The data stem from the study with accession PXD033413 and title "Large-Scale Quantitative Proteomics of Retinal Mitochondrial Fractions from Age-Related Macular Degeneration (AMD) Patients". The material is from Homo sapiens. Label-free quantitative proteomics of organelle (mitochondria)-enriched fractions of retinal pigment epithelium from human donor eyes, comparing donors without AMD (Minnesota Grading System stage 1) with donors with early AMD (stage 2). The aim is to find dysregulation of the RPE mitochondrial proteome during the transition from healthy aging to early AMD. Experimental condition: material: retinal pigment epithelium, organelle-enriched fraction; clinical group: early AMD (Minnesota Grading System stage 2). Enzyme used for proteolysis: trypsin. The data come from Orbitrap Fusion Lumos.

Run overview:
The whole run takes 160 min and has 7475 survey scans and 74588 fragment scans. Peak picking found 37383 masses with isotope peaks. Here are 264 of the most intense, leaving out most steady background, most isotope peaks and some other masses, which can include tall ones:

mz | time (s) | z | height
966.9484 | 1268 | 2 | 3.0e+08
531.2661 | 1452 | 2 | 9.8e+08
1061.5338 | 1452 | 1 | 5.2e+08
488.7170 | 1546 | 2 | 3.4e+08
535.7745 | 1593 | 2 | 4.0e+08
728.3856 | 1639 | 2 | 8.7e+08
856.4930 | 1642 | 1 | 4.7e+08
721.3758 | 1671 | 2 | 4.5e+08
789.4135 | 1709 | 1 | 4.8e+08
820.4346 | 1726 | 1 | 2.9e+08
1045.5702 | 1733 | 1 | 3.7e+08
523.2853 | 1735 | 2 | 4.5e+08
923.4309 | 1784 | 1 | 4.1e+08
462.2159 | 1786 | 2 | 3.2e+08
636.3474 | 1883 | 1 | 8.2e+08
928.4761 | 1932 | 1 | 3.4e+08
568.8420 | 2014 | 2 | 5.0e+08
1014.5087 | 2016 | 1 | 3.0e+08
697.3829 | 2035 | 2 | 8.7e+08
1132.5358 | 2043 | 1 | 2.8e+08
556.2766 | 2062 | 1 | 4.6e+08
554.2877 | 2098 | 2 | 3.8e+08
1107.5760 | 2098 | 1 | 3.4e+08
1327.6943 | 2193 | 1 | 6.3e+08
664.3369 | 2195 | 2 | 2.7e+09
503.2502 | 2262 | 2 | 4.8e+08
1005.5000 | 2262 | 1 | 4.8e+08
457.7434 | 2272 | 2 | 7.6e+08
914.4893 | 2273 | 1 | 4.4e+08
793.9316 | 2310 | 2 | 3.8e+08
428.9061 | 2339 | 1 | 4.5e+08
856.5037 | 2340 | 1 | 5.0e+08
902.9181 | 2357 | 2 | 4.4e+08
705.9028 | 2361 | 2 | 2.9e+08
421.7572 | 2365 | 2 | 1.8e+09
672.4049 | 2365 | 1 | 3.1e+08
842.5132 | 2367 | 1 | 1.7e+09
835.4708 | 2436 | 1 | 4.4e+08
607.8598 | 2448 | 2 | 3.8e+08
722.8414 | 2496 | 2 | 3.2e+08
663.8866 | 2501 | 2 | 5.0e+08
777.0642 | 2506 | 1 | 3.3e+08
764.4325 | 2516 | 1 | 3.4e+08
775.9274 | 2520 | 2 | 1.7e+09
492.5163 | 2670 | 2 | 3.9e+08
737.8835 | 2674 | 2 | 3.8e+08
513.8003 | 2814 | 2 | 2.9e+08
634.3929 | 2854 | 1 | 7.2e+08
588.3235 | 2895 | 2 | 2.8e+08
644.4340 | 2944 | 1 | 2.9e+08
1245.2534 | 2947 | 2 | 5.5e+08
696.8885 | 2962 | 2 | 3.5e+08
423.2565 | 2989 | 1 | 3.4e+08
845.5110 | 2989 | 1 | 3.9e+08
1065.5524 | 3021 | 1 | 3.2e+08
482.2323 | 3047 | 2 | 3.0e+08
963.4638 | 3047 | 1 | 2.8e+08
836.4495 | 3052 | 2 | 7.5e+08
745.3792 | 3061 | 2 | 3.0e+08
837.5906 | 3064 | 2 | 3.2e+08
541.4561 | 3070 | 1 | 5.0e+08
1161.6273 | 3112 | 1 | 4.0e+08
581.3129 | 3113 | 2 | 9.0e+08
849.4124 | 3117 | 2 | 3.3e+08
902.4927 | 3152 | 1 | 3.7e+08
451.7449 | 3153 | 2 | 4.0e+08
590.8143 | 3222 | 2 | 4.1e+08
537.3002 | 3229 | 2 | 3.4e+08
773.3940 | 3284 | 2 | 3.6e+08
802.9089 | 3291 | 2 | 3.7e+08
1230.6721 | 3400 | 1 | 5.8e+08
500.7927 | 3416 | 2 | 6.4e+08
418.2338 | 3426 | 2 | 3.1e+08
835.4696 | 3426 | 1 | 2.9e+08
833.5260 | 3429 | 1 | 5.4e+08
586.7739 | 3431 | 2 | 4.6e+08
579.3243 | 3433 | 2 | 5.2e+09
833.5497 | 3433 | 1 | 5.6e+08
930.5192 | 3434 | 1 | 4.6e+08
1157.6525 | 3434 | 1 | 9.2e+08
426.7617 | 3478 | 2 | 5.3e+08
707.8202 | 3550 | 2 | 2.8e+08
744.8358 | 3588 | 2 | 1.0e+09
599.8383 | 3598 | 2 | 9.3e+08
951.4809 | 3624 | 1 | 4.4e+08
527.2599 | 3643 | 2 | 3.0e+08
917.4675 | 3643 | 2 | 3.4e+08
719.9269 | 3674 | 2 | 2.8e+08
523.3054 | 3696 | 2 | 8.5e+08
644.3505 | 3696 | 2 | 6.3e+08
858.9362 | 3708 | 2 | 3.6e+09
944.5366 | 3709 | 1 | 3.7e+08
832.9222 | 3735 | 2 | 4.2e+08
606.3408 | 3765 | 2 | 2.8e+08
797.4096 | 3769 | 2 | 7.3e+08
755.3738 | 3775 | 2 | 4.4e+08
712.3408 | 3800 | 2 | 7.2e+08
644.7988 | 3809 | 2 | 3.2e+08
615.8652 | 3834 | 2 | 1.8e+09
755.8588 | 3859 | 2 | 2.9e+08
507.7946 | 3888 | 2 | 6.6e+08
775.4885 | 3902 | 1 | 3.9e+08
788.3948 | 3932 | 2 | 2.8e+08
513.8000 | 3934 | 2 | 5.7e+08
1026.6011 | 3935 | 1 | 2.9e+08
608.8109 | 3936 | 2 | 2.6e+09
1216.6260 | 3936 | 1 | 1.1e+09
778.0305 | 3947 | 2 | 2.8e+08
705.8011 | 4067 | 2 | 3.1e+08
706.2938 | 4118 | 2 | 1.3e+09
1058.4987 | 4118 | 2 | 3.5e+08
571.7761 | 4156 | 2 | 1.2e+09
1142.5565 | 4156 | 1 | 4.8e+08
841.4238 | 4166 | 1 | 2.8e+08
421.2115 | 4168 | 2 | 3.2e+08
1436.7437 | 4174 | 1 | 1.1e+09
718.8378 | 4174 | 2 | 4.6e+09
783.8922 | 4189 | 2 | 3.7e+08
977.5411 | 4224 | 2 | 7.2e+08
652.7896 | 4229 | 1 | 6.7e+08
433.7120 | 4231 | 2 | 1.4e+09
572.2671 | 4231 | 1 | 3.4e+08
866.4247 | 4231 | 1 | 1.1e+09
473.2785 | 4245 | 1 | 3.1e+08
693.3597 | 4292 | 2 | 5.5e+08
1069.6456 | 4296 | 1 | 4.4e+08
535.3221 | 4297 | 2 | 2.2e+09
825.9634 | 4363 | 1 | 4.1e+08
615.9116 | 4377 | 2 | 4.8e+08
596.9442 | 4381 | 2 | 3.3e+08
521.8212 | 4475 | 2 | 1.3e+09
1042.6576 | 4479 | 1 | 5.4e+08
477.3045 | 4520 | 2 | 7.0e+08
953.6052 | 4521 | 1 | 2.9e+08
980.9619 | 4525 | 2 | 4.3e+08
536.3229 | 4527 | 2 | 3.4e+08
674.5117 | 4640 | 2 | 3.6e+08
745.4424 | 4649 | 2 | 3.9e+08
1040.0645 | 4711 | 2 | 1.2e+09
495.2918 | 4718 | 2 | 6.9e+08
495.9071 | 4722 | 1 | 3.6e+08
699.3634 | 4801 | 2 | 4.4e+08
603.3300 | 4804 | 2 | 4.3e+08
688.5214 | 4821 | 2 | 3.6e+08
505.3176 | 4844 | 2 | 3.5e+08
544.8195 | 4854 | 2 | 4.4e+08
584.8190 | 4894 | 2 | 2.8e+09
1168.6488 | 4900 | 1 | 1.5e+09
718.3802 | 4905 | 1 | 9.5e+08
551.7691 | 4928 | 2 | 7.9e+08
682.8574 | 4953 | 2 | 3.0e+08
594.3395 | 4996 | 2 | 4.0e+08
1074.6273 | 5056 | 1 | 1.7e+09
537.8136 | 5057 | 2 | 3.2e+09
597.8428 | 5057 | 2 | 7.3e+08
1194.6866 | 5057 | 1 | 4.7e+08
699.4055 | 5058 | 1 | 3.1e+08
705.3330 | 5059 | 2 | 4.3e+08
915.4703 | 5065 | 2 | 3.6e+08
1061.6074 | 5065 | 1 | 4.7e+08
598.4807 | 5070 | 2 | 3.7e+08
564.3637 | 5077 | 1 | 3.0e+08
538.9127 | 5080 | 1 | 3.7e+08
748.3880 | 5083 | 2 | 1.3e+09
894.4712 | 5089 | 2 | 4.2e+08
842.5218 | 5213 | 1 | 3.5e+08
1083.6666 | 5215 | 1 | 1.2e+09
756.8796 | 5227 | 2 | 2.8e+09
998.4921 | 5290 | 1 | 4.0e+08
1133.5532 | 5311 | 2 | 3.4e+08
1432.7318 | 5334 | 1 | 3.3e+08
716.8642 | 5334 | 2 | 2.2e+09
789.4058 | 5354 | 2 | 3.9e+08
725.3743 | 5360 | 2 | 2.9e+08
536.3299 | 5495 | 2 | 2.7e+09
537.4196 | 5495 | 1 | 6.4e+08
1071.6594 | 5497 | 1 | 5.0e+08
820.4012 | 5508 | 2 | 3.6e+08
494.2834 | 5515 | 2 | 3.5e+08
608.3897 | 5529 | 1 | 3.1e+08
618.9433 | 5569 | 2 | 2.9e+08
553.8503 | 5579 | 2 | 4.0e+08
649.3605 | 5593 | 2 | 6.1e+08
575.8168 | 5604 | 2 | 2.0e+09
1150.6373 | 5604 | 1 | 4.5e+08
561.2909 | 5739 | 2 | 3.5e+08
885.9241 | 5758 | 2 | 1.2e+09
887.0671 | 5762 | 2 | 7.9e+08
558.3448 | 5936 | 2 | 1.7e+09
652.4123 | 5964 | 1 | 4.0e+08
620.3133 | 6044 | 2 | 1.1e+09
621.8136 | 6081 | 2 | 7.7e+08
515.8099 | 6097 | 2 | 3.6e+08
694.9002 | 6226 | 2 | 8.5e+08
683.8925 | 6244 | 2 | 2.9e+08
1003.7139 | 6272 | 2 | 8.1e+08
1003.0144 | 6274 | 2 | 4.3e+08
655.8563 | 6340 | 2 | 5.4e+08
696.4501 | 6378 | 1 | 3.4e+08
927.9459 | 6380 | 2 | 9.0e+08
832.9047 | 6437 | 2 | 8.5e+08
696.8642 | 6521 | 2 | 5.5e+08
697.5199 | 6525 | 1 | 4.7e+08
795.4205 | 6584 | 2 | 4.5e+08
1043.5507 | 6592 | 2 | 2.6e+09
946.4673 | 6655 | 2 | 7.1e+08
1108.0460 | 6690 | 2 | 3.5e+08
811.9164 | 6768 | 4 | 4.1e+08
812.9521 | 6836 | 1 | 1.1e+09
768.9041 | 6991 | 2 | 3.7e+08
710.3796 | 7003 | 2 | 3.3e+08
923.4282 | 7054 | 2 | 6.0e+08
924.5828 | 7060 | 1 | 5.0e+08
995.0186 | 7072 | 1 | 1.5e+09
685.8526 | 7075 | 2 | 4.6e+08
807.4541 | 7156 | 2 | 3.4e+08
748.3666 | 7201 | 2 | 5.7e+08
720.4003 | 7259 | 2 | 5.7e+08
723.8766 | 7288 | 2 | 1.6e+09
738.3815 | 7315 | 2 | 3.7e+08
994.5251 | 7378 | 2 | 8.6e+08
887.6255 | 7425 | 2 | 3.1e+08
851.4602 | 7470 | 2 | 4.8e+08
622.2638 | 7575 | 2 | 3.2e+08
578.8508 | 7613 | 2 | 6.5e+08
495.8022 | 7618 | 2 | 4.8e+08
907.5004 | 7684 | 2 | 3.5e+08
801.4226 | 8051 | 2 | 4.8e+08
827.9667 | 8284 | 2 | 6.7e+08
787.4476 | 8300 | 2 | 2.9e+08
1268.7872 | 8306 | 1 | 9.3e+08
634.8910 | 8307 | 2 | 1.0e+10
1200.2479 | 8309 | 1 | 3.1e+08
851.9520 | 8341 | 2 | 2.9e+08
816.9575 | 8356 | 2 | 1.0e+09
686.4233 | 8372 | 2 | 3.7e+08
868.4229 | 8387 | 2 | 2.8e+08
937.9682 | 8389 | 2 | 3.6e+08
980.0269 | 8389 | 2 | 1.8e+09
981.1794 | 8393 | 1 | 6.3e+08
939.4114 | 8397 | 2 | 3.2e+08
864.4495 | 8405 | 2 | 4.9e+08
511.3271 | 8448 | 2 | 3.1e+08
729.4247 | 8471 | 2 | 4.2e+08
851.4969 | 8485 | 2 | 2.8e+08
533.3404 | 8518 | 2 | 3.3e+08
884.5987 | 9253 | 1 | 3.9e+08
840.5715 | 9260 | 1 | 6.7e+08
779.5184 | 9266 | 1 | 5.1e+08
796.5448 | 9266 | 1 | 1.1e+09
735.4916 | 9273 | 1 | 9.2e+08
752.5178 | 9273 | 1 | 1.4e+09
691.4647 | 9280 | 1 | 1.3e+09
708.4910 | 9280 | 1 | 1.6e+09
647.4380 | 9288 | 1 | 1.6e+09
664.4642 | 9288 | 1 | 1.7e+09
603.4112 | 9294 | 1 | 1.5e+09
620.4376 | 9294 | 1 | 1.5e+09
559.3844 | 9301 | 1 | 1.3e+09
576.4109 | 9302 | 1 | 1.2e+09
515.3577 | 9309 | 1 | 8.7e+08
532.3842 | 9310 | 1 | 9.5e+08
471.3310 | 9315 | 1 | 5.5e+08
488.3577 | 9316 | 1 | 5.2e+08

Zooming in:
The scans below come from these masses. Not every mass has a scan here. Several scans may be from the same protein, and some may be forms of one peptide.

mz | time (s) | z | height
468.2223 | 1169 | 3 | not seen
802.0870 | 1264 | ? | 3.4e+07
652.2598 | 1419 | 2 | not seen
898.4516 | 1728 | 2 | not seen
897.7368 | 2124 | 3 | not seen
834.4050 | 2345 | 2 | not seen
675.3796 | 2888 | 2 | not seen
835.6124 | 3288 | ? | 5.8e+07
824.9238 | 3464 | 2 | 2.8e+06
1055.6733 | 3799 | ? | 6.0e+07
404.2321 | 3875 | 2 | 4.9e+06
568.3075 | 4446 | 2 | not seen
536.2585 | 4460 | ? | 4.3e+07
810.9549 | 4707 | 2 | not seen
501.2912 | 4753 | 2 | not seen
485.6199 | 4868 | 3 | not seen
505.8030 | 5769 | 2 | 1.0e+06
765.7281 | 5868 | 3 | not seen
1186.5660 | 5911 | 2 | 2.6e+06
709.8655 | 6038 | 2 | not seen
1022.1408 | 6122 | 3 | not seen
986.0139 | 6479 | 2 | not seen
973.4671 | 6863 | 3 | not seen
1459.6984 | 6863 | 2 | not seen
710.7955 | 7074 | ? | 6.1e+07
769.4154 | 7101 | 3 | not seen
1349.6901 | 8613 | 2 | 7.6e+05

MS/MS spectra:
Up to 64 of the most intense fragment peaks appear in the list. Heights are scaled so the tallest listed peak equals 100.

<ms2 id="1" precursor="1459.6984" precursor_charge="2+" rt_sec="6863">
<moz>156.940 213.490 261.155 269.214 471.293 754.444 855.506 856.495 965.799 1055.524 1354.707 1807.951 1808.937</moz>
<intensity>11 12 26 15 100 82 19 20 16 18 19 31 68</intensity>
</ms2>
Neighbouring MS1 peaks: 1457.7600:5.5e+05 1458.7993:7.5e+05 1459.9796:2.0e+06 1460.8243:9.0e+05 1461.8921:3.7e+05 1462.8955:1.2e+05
Peptide call: VEFDEEFSGAPVEGAGEEALTPSVPINK, uncertain
Protein: DNA topoisomerase 2-beta (TOP2B, Q02880), if the peptide is right
Labelled peaks: 471.293 (y4), 754.444 (y7), 1807.951 (y18), 261.155 (y2), 1354.707 (y13), 855.506 (y8)

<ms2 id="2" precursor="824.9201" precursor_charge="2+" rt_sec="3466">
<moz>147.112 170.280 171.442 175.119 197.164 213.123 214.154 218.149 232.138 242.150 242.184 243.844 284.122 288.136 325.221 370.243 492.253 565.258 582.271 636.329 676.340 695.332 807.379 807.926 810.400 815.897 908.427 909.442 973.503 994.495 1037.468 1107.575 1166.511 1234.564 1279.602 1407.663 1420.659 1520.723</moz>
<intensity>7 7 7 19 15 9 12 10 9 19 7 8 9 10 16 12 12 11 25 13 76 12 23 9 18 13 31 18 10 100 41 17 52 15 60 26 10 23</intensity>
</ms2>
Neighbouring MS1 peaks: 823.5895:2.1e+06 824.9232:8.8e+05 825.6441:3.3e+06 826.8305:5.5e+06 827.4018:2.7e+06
Peptide call: KLQLEETMPSPYGR, secure
Protein: DNA topoisomerase 2-beta (TOP2B, Q02880)
Labelled peaks: 676.340 (y6), 1279.602 (y11), 1166.511 (y10), 1037.468 (y9), 908.427 (y8), 1407.663 (y12), 807.379 (y7), 1520.723 (y13), 242.150 (internal LQ), 175.119 (y1), 492.253 (y4), 695.332 (y12-H2O++), 370.243 (b3), 214.154 (internal LQ-CO), 973.503 (b8), 232.138 (y2), 242.184 (b2)

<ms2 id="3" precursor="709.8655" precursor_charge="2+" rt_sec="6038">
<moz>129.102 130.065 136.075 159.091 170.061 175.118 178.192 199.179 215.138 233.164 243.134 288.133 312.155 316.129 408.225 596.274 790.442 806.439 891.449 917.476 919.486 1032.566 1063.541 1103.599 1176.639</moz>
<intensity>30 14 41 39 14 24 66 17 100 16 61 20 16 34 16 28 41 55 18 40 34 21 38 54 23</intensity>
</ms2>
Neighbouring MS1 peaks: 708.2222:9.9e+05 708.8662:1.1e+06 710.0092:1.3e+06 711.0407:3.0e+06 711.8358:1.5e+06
Peptide call: WEALESLSQSLR, probable
Protein: Protein FAM98C (FAM98C, Q17RN3)
Labelled peaks: 1103.599 (y10), 790.442 (y7), 159.091 (immonium W), 316.129 (b2), 919.486 (y8), 175.118 (y1), 1032.566 (y9), 288.133 (a2)

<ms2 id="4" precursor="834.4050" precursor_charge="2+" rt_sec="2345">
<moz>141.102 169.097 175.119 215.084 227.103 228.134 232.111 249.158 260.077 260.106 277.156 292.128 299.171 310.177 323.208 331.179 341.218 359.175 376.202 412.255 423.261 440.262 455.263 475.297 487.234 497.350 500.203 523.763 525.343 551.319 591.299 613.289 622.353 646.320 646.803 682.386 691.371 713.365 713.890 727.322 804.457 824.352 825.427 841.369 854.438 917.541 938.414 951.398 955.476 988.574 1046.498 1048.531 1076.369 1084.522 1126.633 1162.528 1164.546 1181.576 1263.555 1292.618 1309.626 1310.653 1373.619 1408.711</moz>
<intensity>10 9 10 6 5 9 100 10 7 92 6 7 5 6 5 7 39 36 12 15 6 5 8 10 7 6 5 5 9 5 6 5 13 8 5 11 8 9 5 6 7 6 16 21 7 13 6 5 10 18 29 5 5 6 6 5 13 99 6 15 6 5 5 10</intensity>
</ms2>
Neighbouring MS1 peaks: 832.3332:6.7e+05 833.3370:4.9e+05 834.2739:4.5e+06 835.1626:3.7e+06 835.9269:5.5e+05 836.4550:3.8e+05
Peptide call: C[Carbamidomethyl]VVQPETGDLNNPPK, secure
Protein: Inositol 1,4,5-trisphosphate-gated calcium channel ITPR1 (ITPR1, Q14643)
Labelled peaks: 232.111 (a2), 1181.576 (y11), 260.106 (b2), 341.218 (y3), 359.175 (b3), 1292.618 (y12-NH3), 1164.546 (y11-NH3), 682.386 (y6), 1408.711 (y13), 955.476 (y9), 228.134 (internal VQ), 646.320 (y12-H2O++), 455.263 (y4), 331.179 (a3), 487.234 (b4), 854.438 (y8), 1309.626 (y12), 591.299 (y11++), 1084.522 (y10), 646.803 (y12-NH3++), 323.208 (y3-H2O), 227.103 (internal PE)

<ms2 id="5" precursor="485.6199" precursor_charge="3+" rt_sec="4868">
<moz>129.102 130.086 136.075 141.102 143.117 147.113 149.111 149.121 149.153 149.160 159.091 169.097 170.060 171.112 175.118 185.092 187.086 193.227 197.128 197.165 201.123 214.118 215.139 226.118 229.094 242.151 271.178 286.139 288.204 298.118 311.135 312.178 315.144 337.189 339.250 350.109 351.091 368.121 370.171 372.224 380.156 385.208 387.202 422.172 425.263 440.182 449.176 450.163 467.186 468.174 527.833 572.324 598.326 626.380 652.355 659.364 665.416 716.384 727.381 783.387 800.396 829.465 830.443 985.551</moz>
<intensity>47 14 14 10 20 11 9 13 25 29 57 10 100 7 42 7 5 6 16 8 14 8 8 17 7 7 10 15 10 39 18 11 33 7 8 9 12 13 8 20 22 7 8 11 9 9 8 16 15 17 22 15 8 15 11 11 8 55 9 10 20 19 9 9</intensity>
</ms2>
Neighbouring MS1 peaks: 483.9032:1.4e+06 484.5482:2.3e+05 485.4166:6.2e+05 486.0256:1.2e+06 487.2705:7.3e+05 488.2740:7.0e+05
Peptide call: LKDLGVLGSFIHR, secure
Protein: Vacuolar protein sorting-associated protein 33A (VPS33A, Q96AX1)
Labelled peaks: 716.384 (y6), 175.118 (y1), 829.465 (y7), 572.324 (y4), 626.380 (b6), 659.364 (y5), 312.178 (y2), 985.551 (y9), 425.263 (y3), 598.326 (y11-H2O++)

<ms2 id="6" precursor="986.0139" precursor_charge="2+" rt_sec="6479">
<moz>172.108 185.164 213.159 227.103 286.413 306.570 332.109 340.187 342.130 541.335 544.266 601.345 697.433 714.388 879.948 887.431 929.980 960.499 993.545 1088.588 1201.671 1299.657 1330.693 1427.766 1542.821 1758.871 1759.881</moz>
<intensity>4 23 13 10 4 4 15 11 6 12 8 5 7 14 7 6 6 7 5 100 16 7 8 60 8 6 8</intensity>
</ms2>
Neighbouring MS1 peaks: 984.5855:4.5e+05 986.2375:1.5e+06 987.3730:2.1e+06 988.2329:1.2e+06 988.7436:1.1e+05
Peptide call: IVSEDPELPYMRPPLSK, secure
Protein: Apoptosis-inducing factor 1, mitochondrial (AIFM1, O95831)
Labelled peaks: 1088.588 (y9), 1427.766 (y12), 185.164 (a2), 1201.671 (y10), 332.109 (internal SED), 714.388 (y12++), 213.159 (b2), 541.335 (y5), 340.187 (internal PEL), 227.103 (internal PE), 544.266 (b5), 1759.881 (y15 iso1), 697.433 (y6), 879.948 (y15++), 342.130 (internal EDP), 1758.871 (y15), 601.345 (y10++)

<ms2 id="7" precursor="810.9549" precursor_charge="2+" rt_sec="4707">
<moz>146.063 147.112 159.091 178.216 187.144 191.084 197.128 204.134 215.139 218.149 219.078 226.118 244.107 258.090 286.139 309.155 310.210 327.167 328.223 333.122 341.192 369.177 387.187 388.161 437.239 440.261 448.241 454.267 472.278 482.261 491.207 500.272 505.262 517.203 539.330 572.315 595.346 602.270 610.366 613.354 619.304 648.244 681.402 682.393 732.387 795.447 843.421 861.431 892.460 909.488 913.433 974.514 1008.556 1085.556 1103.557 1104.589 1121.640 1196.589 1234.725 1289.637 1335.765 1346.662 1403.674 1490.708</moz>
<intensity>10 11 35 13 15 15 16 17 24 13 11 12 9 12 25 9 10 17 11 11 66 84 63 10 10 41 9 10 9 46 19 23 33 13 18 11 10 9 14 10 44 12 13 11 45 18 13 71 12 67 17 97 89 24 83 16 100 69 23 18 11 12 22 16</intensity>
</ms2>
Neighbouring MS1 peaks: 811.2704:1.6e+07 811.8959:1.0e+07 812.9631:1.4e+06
Peptide call: GDITILVNNAAVVHGK, secure
Protein: Short-chain dehydrogenase/reductase 3 (DHRS3, O75911)
Labelled peaks: 1121.640 (y11), 1008.556 (y10), 369.177 (b4-H2O), 909.488 (y9), 341.192 (y3), 387.187 (b4), 482.261 (b5-H2O), 440.261 (y4), 286.139 (b3), 215.139 (internal IT), 500.272 (b5), 1234.725 (y12), 795.447 (y8), 539.330 (y5), 204.134 (y2), 197.128 (internal IT-H2O), 187.144 (internal IT-CO), 610.366 (y6), 681.402 (y7), 892.460 (y9-NH3), 328.223 (internal ITI), 1335.765 (y13), 147.112 (y1), 613.354 (b6), 595.346 (b6-H2O), 310.210 (internal ITI-H2O), 472.278 (a5)

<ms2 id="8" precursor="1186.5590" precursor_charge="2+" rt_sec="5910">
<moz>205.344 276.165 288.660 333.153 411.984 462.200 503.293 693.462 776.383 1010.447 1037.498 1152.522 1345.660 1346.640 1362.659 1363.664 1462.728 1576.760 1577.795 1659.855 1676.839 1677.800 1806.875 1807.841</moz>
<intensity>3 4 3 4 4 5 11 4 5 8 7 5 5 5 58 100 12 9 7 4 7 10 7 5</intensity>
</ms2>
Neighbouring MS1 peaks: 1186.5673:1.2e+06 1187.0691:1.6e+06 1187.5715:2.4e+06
Peptide call: YAFGQETNVPLN[Deamidated]NFSADQVTR, probable
Protein: NADH dehydrogenase [ubiquinone] 1 alpha subcomplex subunit 2 (NDUFA2, O43678)
Labelled peaks: 1362.659 (y12), 503.293 (y4), 1010.447 (b9), 1037.498 (y9), 1676.839 (y15), 1152.522 (y10), 776.383 (y7), 276.165 (y2), 333.153 (internal FGQ)

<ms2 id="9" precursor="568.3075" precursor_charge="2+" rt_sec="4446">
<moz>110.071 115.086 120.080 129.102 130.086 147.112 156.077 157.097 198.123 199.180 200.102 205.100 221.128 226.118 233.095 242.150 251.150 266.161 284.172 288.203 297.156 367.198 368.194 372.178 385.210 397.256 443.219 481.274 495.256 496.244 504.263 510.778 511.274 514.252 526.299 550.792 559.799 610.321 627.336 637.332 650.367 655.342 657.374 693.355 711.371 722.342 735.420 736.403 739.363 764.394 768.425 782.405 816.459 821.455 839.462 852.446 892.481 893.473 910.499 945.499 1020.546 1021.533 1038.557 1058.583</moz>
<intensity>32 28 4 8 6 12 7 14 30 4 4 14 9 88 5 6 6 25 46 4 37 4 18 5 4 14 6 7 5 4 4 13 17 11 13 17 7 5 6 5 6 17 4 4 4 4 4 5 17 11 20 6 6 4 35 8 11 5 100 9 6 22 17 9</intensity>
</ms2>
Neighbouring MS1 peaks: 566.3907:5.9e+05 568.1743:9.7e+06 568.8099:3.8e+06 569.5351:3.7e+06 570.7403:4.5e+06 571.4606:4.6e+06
Peptide call: PQAALEEIHK, secure
Protein: Short-chain dehydrogenase/reductase 3 (DHRS3, O75911)
Labelled peaks: 910.499 (y8), 226.118 (b2), 284.172 (y2), 297.156 (b3), 839.462 (y7), 110.071 (immonium H), 198.123 (a2), 266.161 (y2-H2O), 1021.533 (y9-NH3), 768.425 (y6), 368.194 (b4), 655.342 (y5), 739.363 (b7), 511.274 (y9-NH3++), 1038.557 (y9), 397.256 (y3), 526.299 (y4), 510.778 (y9-H2O++), 147.112 (y1), 892.481 (y8-H2O), 129.102 (y1-H2O), 852.446 (b8), 481.274 (b5), 559.799 (p-NH3++), 251.150 (internal IH), 130.086 (y1-NH3), 1020.546 (y9-H2O), 372.178 (internal LEE), 893.473 (y8-NH3), 637.332 (y5-H2O), 610.321 (b6), 495.256 (b9++), 722.342 (b7-NH3), 200.102 (internal QA), 711.371 (a7), 385.210 (internal AALE), 821.455 (y7-H2O)

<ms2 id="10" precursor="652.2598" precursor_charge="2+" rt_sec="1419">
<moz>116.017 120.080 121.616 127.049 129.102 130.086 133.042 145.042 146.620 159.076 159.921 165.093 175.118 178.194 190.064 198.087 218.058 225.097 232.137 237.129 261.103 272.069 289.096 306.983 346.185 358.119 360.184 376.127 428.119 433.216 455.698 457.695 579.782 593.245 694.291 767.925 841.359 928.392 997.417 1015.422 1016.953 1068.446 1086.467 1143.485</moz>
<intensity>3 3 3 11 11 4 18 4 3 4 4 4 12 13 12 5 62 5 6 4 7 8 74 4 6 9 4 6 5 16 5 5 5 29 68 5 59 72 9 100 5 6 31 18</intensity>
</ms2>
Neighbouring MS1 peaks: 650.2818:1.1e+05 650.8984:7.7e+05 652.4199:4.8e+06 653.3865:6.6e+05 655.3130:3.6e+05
Peptide call: C[Carbamidomethyl]GASSFTC[Carbamidomethyl]SNGR, secure
Protein: Low-density lipoprotein receptor-related protein 2 (LRP2, P98164)
Labelled peaks: 1015.422 (y9), 289.096 (b3), 928.392 (y8), 694.291 (y6), 218.058 (b2), 841.359 (y7), 1086.467 (y10), 593.245 (y5), 133.042 (a1), 1143.485 (y11), 433.216 (y4), 190.064 (a2), 175.118 (y1), 997.417 (y9-H2O), 358.119 (b4-H2O), 261.103 (a3), 376.127 (b4), 232.137 (y2), 346.185 (y3), 1068.446 (y10-H2O), 455.698 (y8-H2O++), 159.076 (internal AS), 120.080 (immonium F)

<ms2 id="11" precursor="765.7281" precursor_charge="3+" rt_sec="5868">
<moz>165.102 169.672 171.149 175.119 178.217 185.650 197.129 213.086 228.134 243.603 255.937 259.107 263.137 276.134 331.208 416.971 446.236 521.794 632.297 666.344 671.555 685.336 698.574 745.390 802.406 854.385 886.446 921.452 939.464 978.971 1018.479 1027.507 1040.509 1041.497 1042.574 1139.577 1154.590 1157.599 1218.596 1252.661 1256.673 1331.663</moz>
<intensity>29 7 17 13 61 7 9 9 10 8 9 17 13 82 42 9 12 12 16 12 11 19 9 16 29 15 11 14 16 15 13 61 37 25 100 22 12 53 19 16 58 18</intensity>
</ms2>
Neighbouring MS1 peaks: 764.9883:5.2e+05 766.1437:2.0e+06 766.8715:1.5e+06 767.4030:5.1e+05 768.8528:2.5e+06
Peptide call: IKPDGSSLMNIVTHGIGEN[Deamidated]GVR, secure
Protein: Low-density lipoprotein receptor-related protein 2 (LRP2, P98164)
Labelled peaks: 1027.507 (y20++), 331.208 (y3), 1040.509 (y10), 802.406 (y8), 1139.577 (y11), 685.336 (y20+++), 745.390 (y7), 632.297 (y6), 939.464 (y9), 1252.661 (y12), 978.971 (y19++), 921.452 (y18++), 175.119 (y1), 1018.479 (y20-H2O++), 446.236 (y4), 228.134 (internal GIG)

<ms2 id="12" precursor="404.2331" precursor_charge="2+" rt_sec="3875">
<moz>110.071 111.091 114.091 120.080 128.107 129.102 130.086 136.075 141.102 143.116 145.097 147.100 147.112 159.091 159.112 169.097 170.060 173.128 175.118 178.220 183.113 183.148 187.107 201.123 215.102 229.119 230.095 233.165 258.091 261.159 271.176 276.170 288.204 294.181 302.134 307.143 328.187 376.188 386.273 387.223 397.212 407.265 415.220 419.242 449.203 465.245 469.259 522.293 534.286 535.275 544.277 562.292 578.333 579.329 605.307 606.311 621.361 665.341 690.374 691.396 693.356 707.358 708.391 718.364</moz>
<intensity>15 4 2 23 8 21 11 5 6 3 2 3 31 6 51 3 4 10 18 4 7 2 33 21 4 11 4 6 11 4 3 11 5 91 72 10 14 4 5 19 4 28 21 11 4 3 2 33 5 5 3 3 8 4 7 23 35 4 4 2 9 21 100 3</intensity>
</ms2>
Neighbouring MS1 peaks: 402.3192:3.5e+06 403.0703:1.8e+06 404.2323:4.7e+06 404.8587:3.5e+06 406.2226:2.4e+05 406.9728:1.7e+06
Peptide call: VSVDIFK, secure
Protein: ATP-binding cassette sub-family A member 2 (ABCA2, Q9BZC7)
Labelled peaks: 708.391 (y6), 294.181 (y2), 302.134 (internal SVD), 159.112 (a2), 621.361 (y5), 187.107 (b2), 522.293 (y4), 147.112 (y1), 407.265 (y3), 120.080 (immonium F), 415.220 (internal SVDI), 129.102 (y1-H2O), 201.123 (internal DI-CO), 328.187 (internal VDI), 276.170 (y2-H2O), 229.119 (internal DI), 130.086 (y1-NH3), 233.165 (internal IF-CO), 376.188 (internal DIF), 215.102 (internal VD), 261.159 (internal IF), 169.097 (b2-H2O)

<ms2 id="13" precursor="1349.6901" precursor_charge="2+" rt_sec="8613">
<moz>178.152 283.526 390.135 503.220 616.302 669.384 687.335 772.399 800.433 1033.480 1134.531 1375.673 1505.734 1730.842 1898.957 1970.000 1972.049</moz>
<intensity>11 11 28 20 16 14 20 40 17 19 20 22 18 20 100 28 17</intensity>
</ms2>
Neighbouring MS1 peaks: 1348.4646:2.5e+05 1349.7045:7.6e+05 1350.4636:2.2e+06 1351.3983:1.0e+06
Peptide call: MEELLLAPALLEQLTC[Carbamidomethyl]TPGSGELGR, probable
Protein: ATP-binding cassette sub-family A member 2 (ABCA2, Q9BZC7)
Labelled peaks: 1898.957 (y18), 772.399 (y8), 390.135 (b3), 1970.000 (y19), 1375.673 (y13), 503.220 (b4), 1134.531 (y11), 1033.480 (y10), 800.433 (b7), 616.302 (b5)

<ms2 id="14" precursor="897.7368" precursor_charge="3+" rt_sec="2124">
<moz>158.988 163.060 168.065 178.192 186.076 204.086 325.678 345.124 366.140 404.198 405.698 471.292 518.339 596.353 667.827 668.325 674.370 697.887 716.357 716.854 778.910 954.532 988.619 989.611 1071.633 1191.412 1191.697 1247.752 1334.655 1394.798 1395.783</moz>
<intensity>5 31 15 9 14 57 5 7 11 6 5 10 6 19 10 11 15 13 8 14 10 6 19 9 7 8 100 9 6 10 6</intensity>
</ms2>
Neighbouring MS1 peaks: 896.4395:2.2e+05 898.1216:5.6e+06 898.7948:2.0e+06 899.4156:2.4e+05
Peptide call: unknown

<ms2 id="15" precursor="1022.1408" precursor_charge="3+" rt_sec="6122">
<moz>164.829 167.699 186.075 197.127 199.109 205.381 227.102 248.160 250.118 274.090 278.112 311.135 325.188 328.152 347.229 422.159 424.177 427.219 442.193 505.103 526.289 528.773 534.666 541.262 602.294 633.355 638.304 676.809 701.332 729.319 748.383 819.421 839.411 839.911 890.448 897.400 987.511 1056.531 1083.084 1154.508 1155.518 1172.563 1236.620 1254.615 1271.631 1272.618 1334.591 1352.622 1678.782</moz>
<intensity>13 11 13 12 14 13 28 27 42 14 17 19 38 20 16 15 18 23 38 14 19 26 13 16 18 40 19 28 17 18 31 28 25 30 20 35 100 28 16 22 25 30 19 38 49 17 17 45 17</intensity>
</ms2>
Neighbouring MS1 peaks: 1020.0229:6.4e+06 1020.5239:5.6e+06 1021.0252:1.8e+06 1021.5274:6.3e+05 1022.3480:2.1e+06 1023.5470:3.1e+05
Peptide call: NYGSPINPSEIVPETNPTS[Phospho]PAADGTQVTK, probable
Protein: Low-density lipoprotein receptor-related protein 2 (LRP2, P98164)
Labelled peaks: 987.511 (y10), 1271.631 (b12), 1352.622 (y13), 250.118 (a2), 633.355 (y6), 442.193 (internal PETN), 325.188 (internal PIN), 897.400 (y17++), 748.383 (y7), 1172.563 (b11), 227.102 (internal PE), 819.421 (y8), 676.809 (y13++), 1056.531 (y11-H3PO4), 248.160 (y2), 528.773 (y11-H3PO4++), 1155.518 (b11-NH3), 427.219 (internal PSEI), 1154.508 (y11), 328.152 (internal PET), 890.448 (y9), 526.289 (internal PSEIV), 729.319 (b7-NH3), 1334.591 (y13-H2O), 278.112 (b2), 347.229 (y3), 199.109 (internal PT), 197.127 (internal VP)

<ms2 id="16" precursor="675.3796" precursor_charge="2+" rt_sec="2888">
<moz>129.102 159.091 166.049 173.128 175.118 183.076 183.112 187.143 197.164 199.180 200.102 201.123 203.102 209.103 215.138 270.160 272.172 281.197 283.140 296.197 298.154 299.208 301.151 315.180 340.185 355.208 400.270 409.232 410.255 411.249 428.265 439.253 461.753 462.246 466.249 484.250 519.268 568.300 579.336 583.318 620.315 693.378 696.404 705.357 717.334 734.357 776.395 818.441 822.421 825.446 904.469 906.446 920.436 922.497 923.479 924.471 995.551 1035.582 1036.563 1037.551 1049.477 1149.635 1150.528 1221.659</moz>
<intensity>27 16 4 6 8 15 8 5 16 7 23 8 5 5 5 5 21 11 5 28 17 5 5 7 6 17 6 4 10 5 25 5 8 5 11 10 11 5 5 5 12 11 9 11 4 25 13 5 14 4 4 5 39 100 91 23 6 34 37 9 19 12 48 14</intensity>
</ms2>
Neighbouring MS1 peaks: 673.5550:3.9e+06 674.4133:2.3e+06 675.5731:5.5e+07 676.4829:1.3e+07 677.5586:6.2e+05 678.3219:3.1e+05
Peptide call: VTLITENLGHPR, secure
Protein: Low-density lipoprotein receptor-related protein 2 (LRP2, P98164)
Labelled peaks: 923.479 (y8), 1036.563 (y9), 296.197 (b3-H2O), 272.172 (y2), 822.421 (y7), 1149.635 (y10), 693.378 (y6), 466.249 (y4), 175.118 (y1), 183.112 (b2-H2O), 201.123 (b2), 173.128 (a2), 579.336 (y5), 906.446 (y8-NH3), 462.246 (y8++), 409.232 (y3)
Likely also present: KWLPELVEHAK, charge 2, m/z 675.38; its peaks: 315.180 (b2), 355.208 (y3), 428.265 (b3), 484.250 (y4), 583.318 (y5), 696.404 (y6), 825.446 (y7), 922.497 (y8), 995.551 (b8), 1035.582 (y9), 1221.659 (y10)

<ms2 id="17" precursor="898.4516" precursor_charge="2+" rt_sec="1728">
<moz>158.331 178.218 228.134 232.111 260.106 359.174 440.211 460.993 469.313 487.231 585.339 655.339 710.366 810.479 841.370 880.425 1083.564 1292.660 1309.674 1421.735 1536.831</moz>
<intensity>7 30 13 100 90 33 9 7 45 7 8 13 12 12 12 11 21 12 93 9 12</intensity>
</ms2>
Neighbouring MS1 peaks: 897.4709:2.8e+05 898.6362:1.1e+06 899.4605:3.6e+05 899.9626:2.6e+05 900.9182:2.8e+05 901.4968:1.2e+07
Against scan 4, the neutral mass is about 128.09 Da heavier. The peaks in common include scan 4's b2, b3 and b4. Shifted by that mass, divided by the ion's charge: that scan's y3 to 469.313 (y4 here), y6 to 810.479 (y7 here), y11 to 1309.674 (y12 here), y11++ to 655.339 (y12++ here).
Peptide call: C[Carbamidomethyl]VVQPETGDLNNPPKK, probable
Protein: Inositol 1,4,5-trisphosphate-gated calcium channel ITPR1 (ITPR1, Q14643)
Labelled peaks: 232.111 (a2), 1309.674 (y12), 260.106 (b2), 469.313 (y4), 359.174 (b3), 655.339 (y12++), 228.134 (internal VQ), 1292.660 (y12-NH3), 810.479 (y7), 710.366 (y13-H2O++), 487.231 (b4)

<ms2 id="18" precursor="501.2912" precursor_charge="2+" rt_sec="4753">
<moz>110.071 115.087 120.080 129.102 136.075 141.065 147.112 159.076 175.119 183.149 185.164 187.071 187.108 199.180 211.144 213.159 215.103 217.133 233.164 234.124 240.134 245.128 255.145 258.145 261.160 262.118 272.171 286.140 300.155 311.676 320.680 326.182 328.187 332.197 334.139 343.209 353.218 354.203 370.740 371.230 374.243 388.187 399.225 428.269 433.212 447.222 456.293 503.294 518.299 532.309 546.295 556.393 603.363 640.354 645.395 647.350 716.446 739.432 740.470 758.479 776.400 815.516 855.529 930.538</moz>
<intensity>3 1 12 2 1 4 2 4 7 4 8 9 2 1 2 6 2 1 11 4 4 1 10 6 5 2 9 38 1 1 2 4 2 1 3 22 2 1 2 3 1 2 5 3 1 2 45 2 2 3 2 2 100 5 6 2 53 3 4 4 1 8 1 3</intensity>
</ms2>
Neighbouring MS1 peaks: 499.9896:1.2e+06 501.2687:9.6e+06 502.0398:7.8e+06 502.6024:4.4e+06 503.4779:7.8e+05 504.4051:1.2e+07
Peptide call: ADVLFIAPR, secure
Protein: Nicastrin (NCSTN, Q92542)
Labelled peaks: 603.363 (y5), 716.446 (y6), 456.293 (y4), 286.140 (b3), 343.209 (y3), 120.080 (immonium F), 233.164 (internal LF-CO), 255.145 (y2-NH3), 187.071 (b2), 272.171 (y2), 185.164 (internal VL-CO), 815.516 (y7), 175.119 (y1), 258.145 (a3), 213.159 (internal VL), 261.160 (internal LF), 399.225 (b4), 159.076 (a2), 326.182 (y3-NH3), 371.230 (a4), 930.538 (y8), 187.108 (internal DV-CO), 328.187 (internal DVL), 546.295 (b5), 518.299 (a5), 215.103 (internal DV), 332.197 (internal FIA), 374.243 (internal LFI)

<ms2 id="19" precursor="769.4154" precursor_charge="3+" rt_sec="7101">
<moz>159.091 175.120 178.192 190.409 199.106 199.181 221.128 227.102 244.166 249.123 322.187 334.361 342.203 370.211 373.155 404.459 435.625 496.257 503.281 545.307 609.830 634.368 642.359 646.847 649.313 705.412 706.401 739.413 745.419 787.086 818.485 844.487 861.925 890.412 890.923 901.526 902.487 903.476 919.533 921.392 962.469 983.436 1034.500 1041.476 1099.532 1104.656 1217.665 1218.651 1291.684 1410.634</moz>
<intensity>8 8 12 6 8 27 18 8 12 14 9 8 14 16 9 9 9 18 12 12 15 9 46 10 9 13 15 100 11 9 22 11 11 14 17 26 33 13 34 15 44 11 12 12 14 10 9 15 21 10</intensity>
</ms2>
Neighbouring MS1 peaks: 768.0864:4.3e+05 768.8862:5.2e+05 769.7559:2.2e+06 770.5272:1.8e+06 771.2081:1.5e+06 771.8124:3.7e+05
Peptide call: ALAHLQALTPSMGLYPPPGFPK, probable
Protein: Transmembrane protein 143 (TMEM143, Q96AN5)
Labelled peaks: 739.413 (y7), 642.359 (y6), 919.533 (b9), 902.487 (y8), 901.526 (b9-H2O), 818.485 (b8), 1291.684 (b13), 496.257 (internal PPPGF), 370.211 (y7++), 705.412 (b7), 244.166 (y2), 545.307 (y5), 634.368 (b6), 373.155 (internal PSMG), 322.187 (internal LAH), 199.106 (internal TP)

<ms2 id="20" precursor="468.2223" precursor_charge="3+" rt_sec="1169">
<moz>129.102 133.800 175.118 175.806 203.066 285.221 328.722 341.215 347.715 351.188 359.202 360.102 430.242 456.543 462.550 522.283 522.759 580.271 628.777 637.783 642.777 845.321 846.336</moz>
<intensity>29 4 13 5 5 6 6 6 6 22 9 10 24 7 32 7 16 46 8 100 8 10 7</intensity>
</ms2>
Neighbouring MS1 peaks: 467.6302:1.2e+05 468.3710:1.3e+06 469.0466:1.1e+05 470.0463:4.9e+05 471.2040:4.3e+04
Peptide call: KDDEVDRDAPSR, secure
Protein: Inositol 1,4,5-trisphosphate-gated calcium channel ITPR1 (ITPR1, Q14643)
Labelled peaks: 637.783 (y11++), 580.271 (y10++), 462.550 (p-NH3+++), 430.242 (y4), 351.188 (y6++), 522.759 (y9++), 175.118 (y1), 360.102 (internal DDE), 359.202 (y3), 628.777 (y11-H2O++)

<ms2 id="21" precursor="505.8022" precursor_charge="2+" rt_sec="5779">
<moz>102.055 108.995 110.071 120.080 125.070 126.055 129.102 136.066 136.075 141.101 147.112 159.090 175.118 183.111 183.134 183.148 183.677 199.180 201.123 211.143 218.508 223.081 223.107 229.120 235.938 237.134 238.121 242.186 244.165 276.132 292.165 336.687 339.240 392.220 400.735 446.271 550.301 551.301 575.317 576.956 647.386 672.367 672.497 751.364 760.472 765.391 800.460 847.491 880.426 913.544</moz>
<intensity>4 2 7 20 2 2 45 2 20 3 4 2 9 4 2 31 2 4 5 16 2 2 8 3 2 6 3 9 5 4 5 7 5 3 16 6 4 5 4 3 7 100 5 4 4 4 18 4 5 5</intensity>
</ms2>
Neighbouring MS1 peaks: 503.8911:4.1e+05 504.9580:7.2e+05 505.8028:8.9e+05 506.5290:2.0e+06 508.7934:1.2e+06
Peptide call: PLKPETVAR, secure
Protein: Short-chain dehydrogenase/reductase 3 (DHRS3, O75911)
Labelled peaks: 672.367 (y6), 183.148 (a2), 800.460 (y7), 400.735 (y7++), 211.143 (b2), 242.186 (internal LK), 175.118 (y1), 336.687 (y6++), 446.271 (y4), 913.544 (y8), 339.240 (b3), 201.123 (internal TV), 102.055 (immonium E), 183.111 (internal TV-H2O), 575.317 (y5), 392.220 (y7-NH3++)

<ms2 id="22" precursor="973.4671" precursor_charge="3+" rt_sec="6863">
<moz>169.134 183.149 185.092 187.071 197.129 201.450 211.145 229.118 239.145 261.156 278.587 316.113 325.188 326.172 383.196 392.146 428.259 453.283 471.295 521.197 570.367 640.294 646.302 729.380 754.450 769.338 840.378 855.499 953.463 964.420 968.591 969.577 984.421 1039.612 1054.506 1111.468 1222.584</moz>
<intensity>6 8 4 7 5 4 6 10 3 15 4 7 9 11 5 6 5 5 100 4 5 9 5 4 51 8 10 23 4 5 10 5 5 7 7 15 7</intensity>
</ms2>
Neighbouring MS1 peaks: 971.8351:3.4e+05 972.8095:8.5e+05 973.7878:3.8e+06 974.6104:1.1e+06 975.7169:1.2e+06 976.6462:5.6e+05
Peptide call: VEFDEEFSGAPVEGAGEEALTPSVPINK, probable
Protein: DNA topoisomerase 2-beta (TOP2B, Q02880)
Labelled peaks: 471.295 (y4), 754.450 (y7), 855.499 (y8), 1111.468 (b10), 261.156 (y2), 326.172 (internal PVE), 229.118 (b2), 968.591 (y9), 325.188 (internal PIN), 183.149 (internal PI-CO), 316.113 (internal GEE), 1039.612 (y10), 187.071 (internal EG), 169.134 (internal PV-CO), 211.145 (internal PI), 392.146 (internal EFD), 383.196 (internal PVEG), 197.129 (internal PV), 570.367 (y5), 428.259 (y8++), 453.283 (y4-H2O), 185.092 (internal PS)

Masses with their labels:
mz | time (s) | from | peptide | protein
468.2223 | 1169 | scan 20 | KDDEVDRDAPSR | ITPR1
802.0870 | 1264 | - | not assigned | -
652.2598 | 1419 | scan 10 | C[Carbamidomethyl]GASSFTC[Carbamidomethyl]SNGR | LRP2
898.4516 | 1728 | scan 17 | C[Carbamidomethyl]VVQPETGDLNNPPKK | ITPR1
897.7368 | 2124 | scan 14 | not assigned | -
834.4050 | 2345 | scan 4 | C[Carbamidomethyl]VVQPETGDLNNPPK | ITPR1
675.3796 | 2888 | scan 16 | VTLITENLGHPR | LRP2
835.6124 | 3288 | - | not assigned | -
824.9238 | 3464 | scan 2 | KLQLEETMPSPYGR | TOP2B
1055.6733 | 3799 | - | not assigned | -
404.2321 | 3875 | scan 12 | VSVDIFK | ABCA2
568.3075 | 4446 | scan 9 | PQAALEEIHK | DHRS3
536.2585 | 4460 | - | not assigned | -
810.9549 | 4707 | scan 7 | GDITILVNNAAVVHGK | DHRS3
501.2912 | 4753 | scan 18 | ADVLFIAPR | NCSTN
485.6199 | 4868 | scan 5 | LKDLGVLGSFIHR | VPS33A
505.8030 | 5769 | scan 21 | PLKPETVAR | DHRS3
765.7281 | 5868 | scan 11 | IKPDGSSLMNIVTHGIGEN[Deamidated]GVR | LRP2
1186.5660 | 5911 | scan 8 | YAFGQETNVPLN[Deamidated]NFSADQVTR | NDUFA2
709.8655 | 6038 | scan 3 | WEALESLSQSLR | FAM98C
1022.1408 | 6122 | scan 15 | NYGSPINPSEIVPETNPTS[Phospho]PAADGTQVTK | LRP2
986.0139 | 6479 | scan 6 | IVSEDPELPYMRPPLSK | AIFM1
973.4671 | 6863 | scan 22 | VEFDEEFSGAPVEGAGEEALTPSVPINK | TOP2B
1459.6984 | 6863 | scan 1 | VEFDEEFSGAPVEGAGEEALTPSVPINK (uncertain) | TOP2B, if the peptide is right
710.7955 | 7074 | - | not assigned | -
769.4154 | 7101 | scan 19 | ALAHLQALTPSMGLYPPPGFPK | TMEM143
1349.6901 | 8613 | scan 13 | MEELLLAPALLEQLTC[Carbamidomethyl]TPGSGELGR | ABCA2

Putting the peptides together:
- Scans 2 and 22: 2 peptides of DNA topoisomerase 2-beta (TOP2B, Q02880). These scans cover residues 1227-1240 and 1272-1299 of its 1626 residues. Scan 1 may belong here too.
- Scans 4, 17 and 20: 3 peptides of Inositol 1,4,5-trisphosphate-gated calcium channel ITPR1 (ITPR1, Q14643). These scans cover residues 37-52 and 1895-1906 of its 2758 residues.
- Scans 7, 9 and 21: 3 peptides of Short-chain dehydrogenase/reductase 3 (DHRS3, O75911). These scans cover residues 115-130, 240-248 and 278-287 of its 302 residues.
- Scans 10, 11, 15 and 16: 4 peptides of Low-density lipoprotein receptor-related protein 2 (LRP2, P98164). These scans cover residues 502-513, 2127-2148, 2700-2711 and 4551-4579 of its 4655 residues.
- Scans 12 and 13: 2 peptides of ATP-binding cassette sub-family A member 2 (ABCA2, Q9BZC7). These scans cover residues 224-248 and 574-580 of its 2435 residues.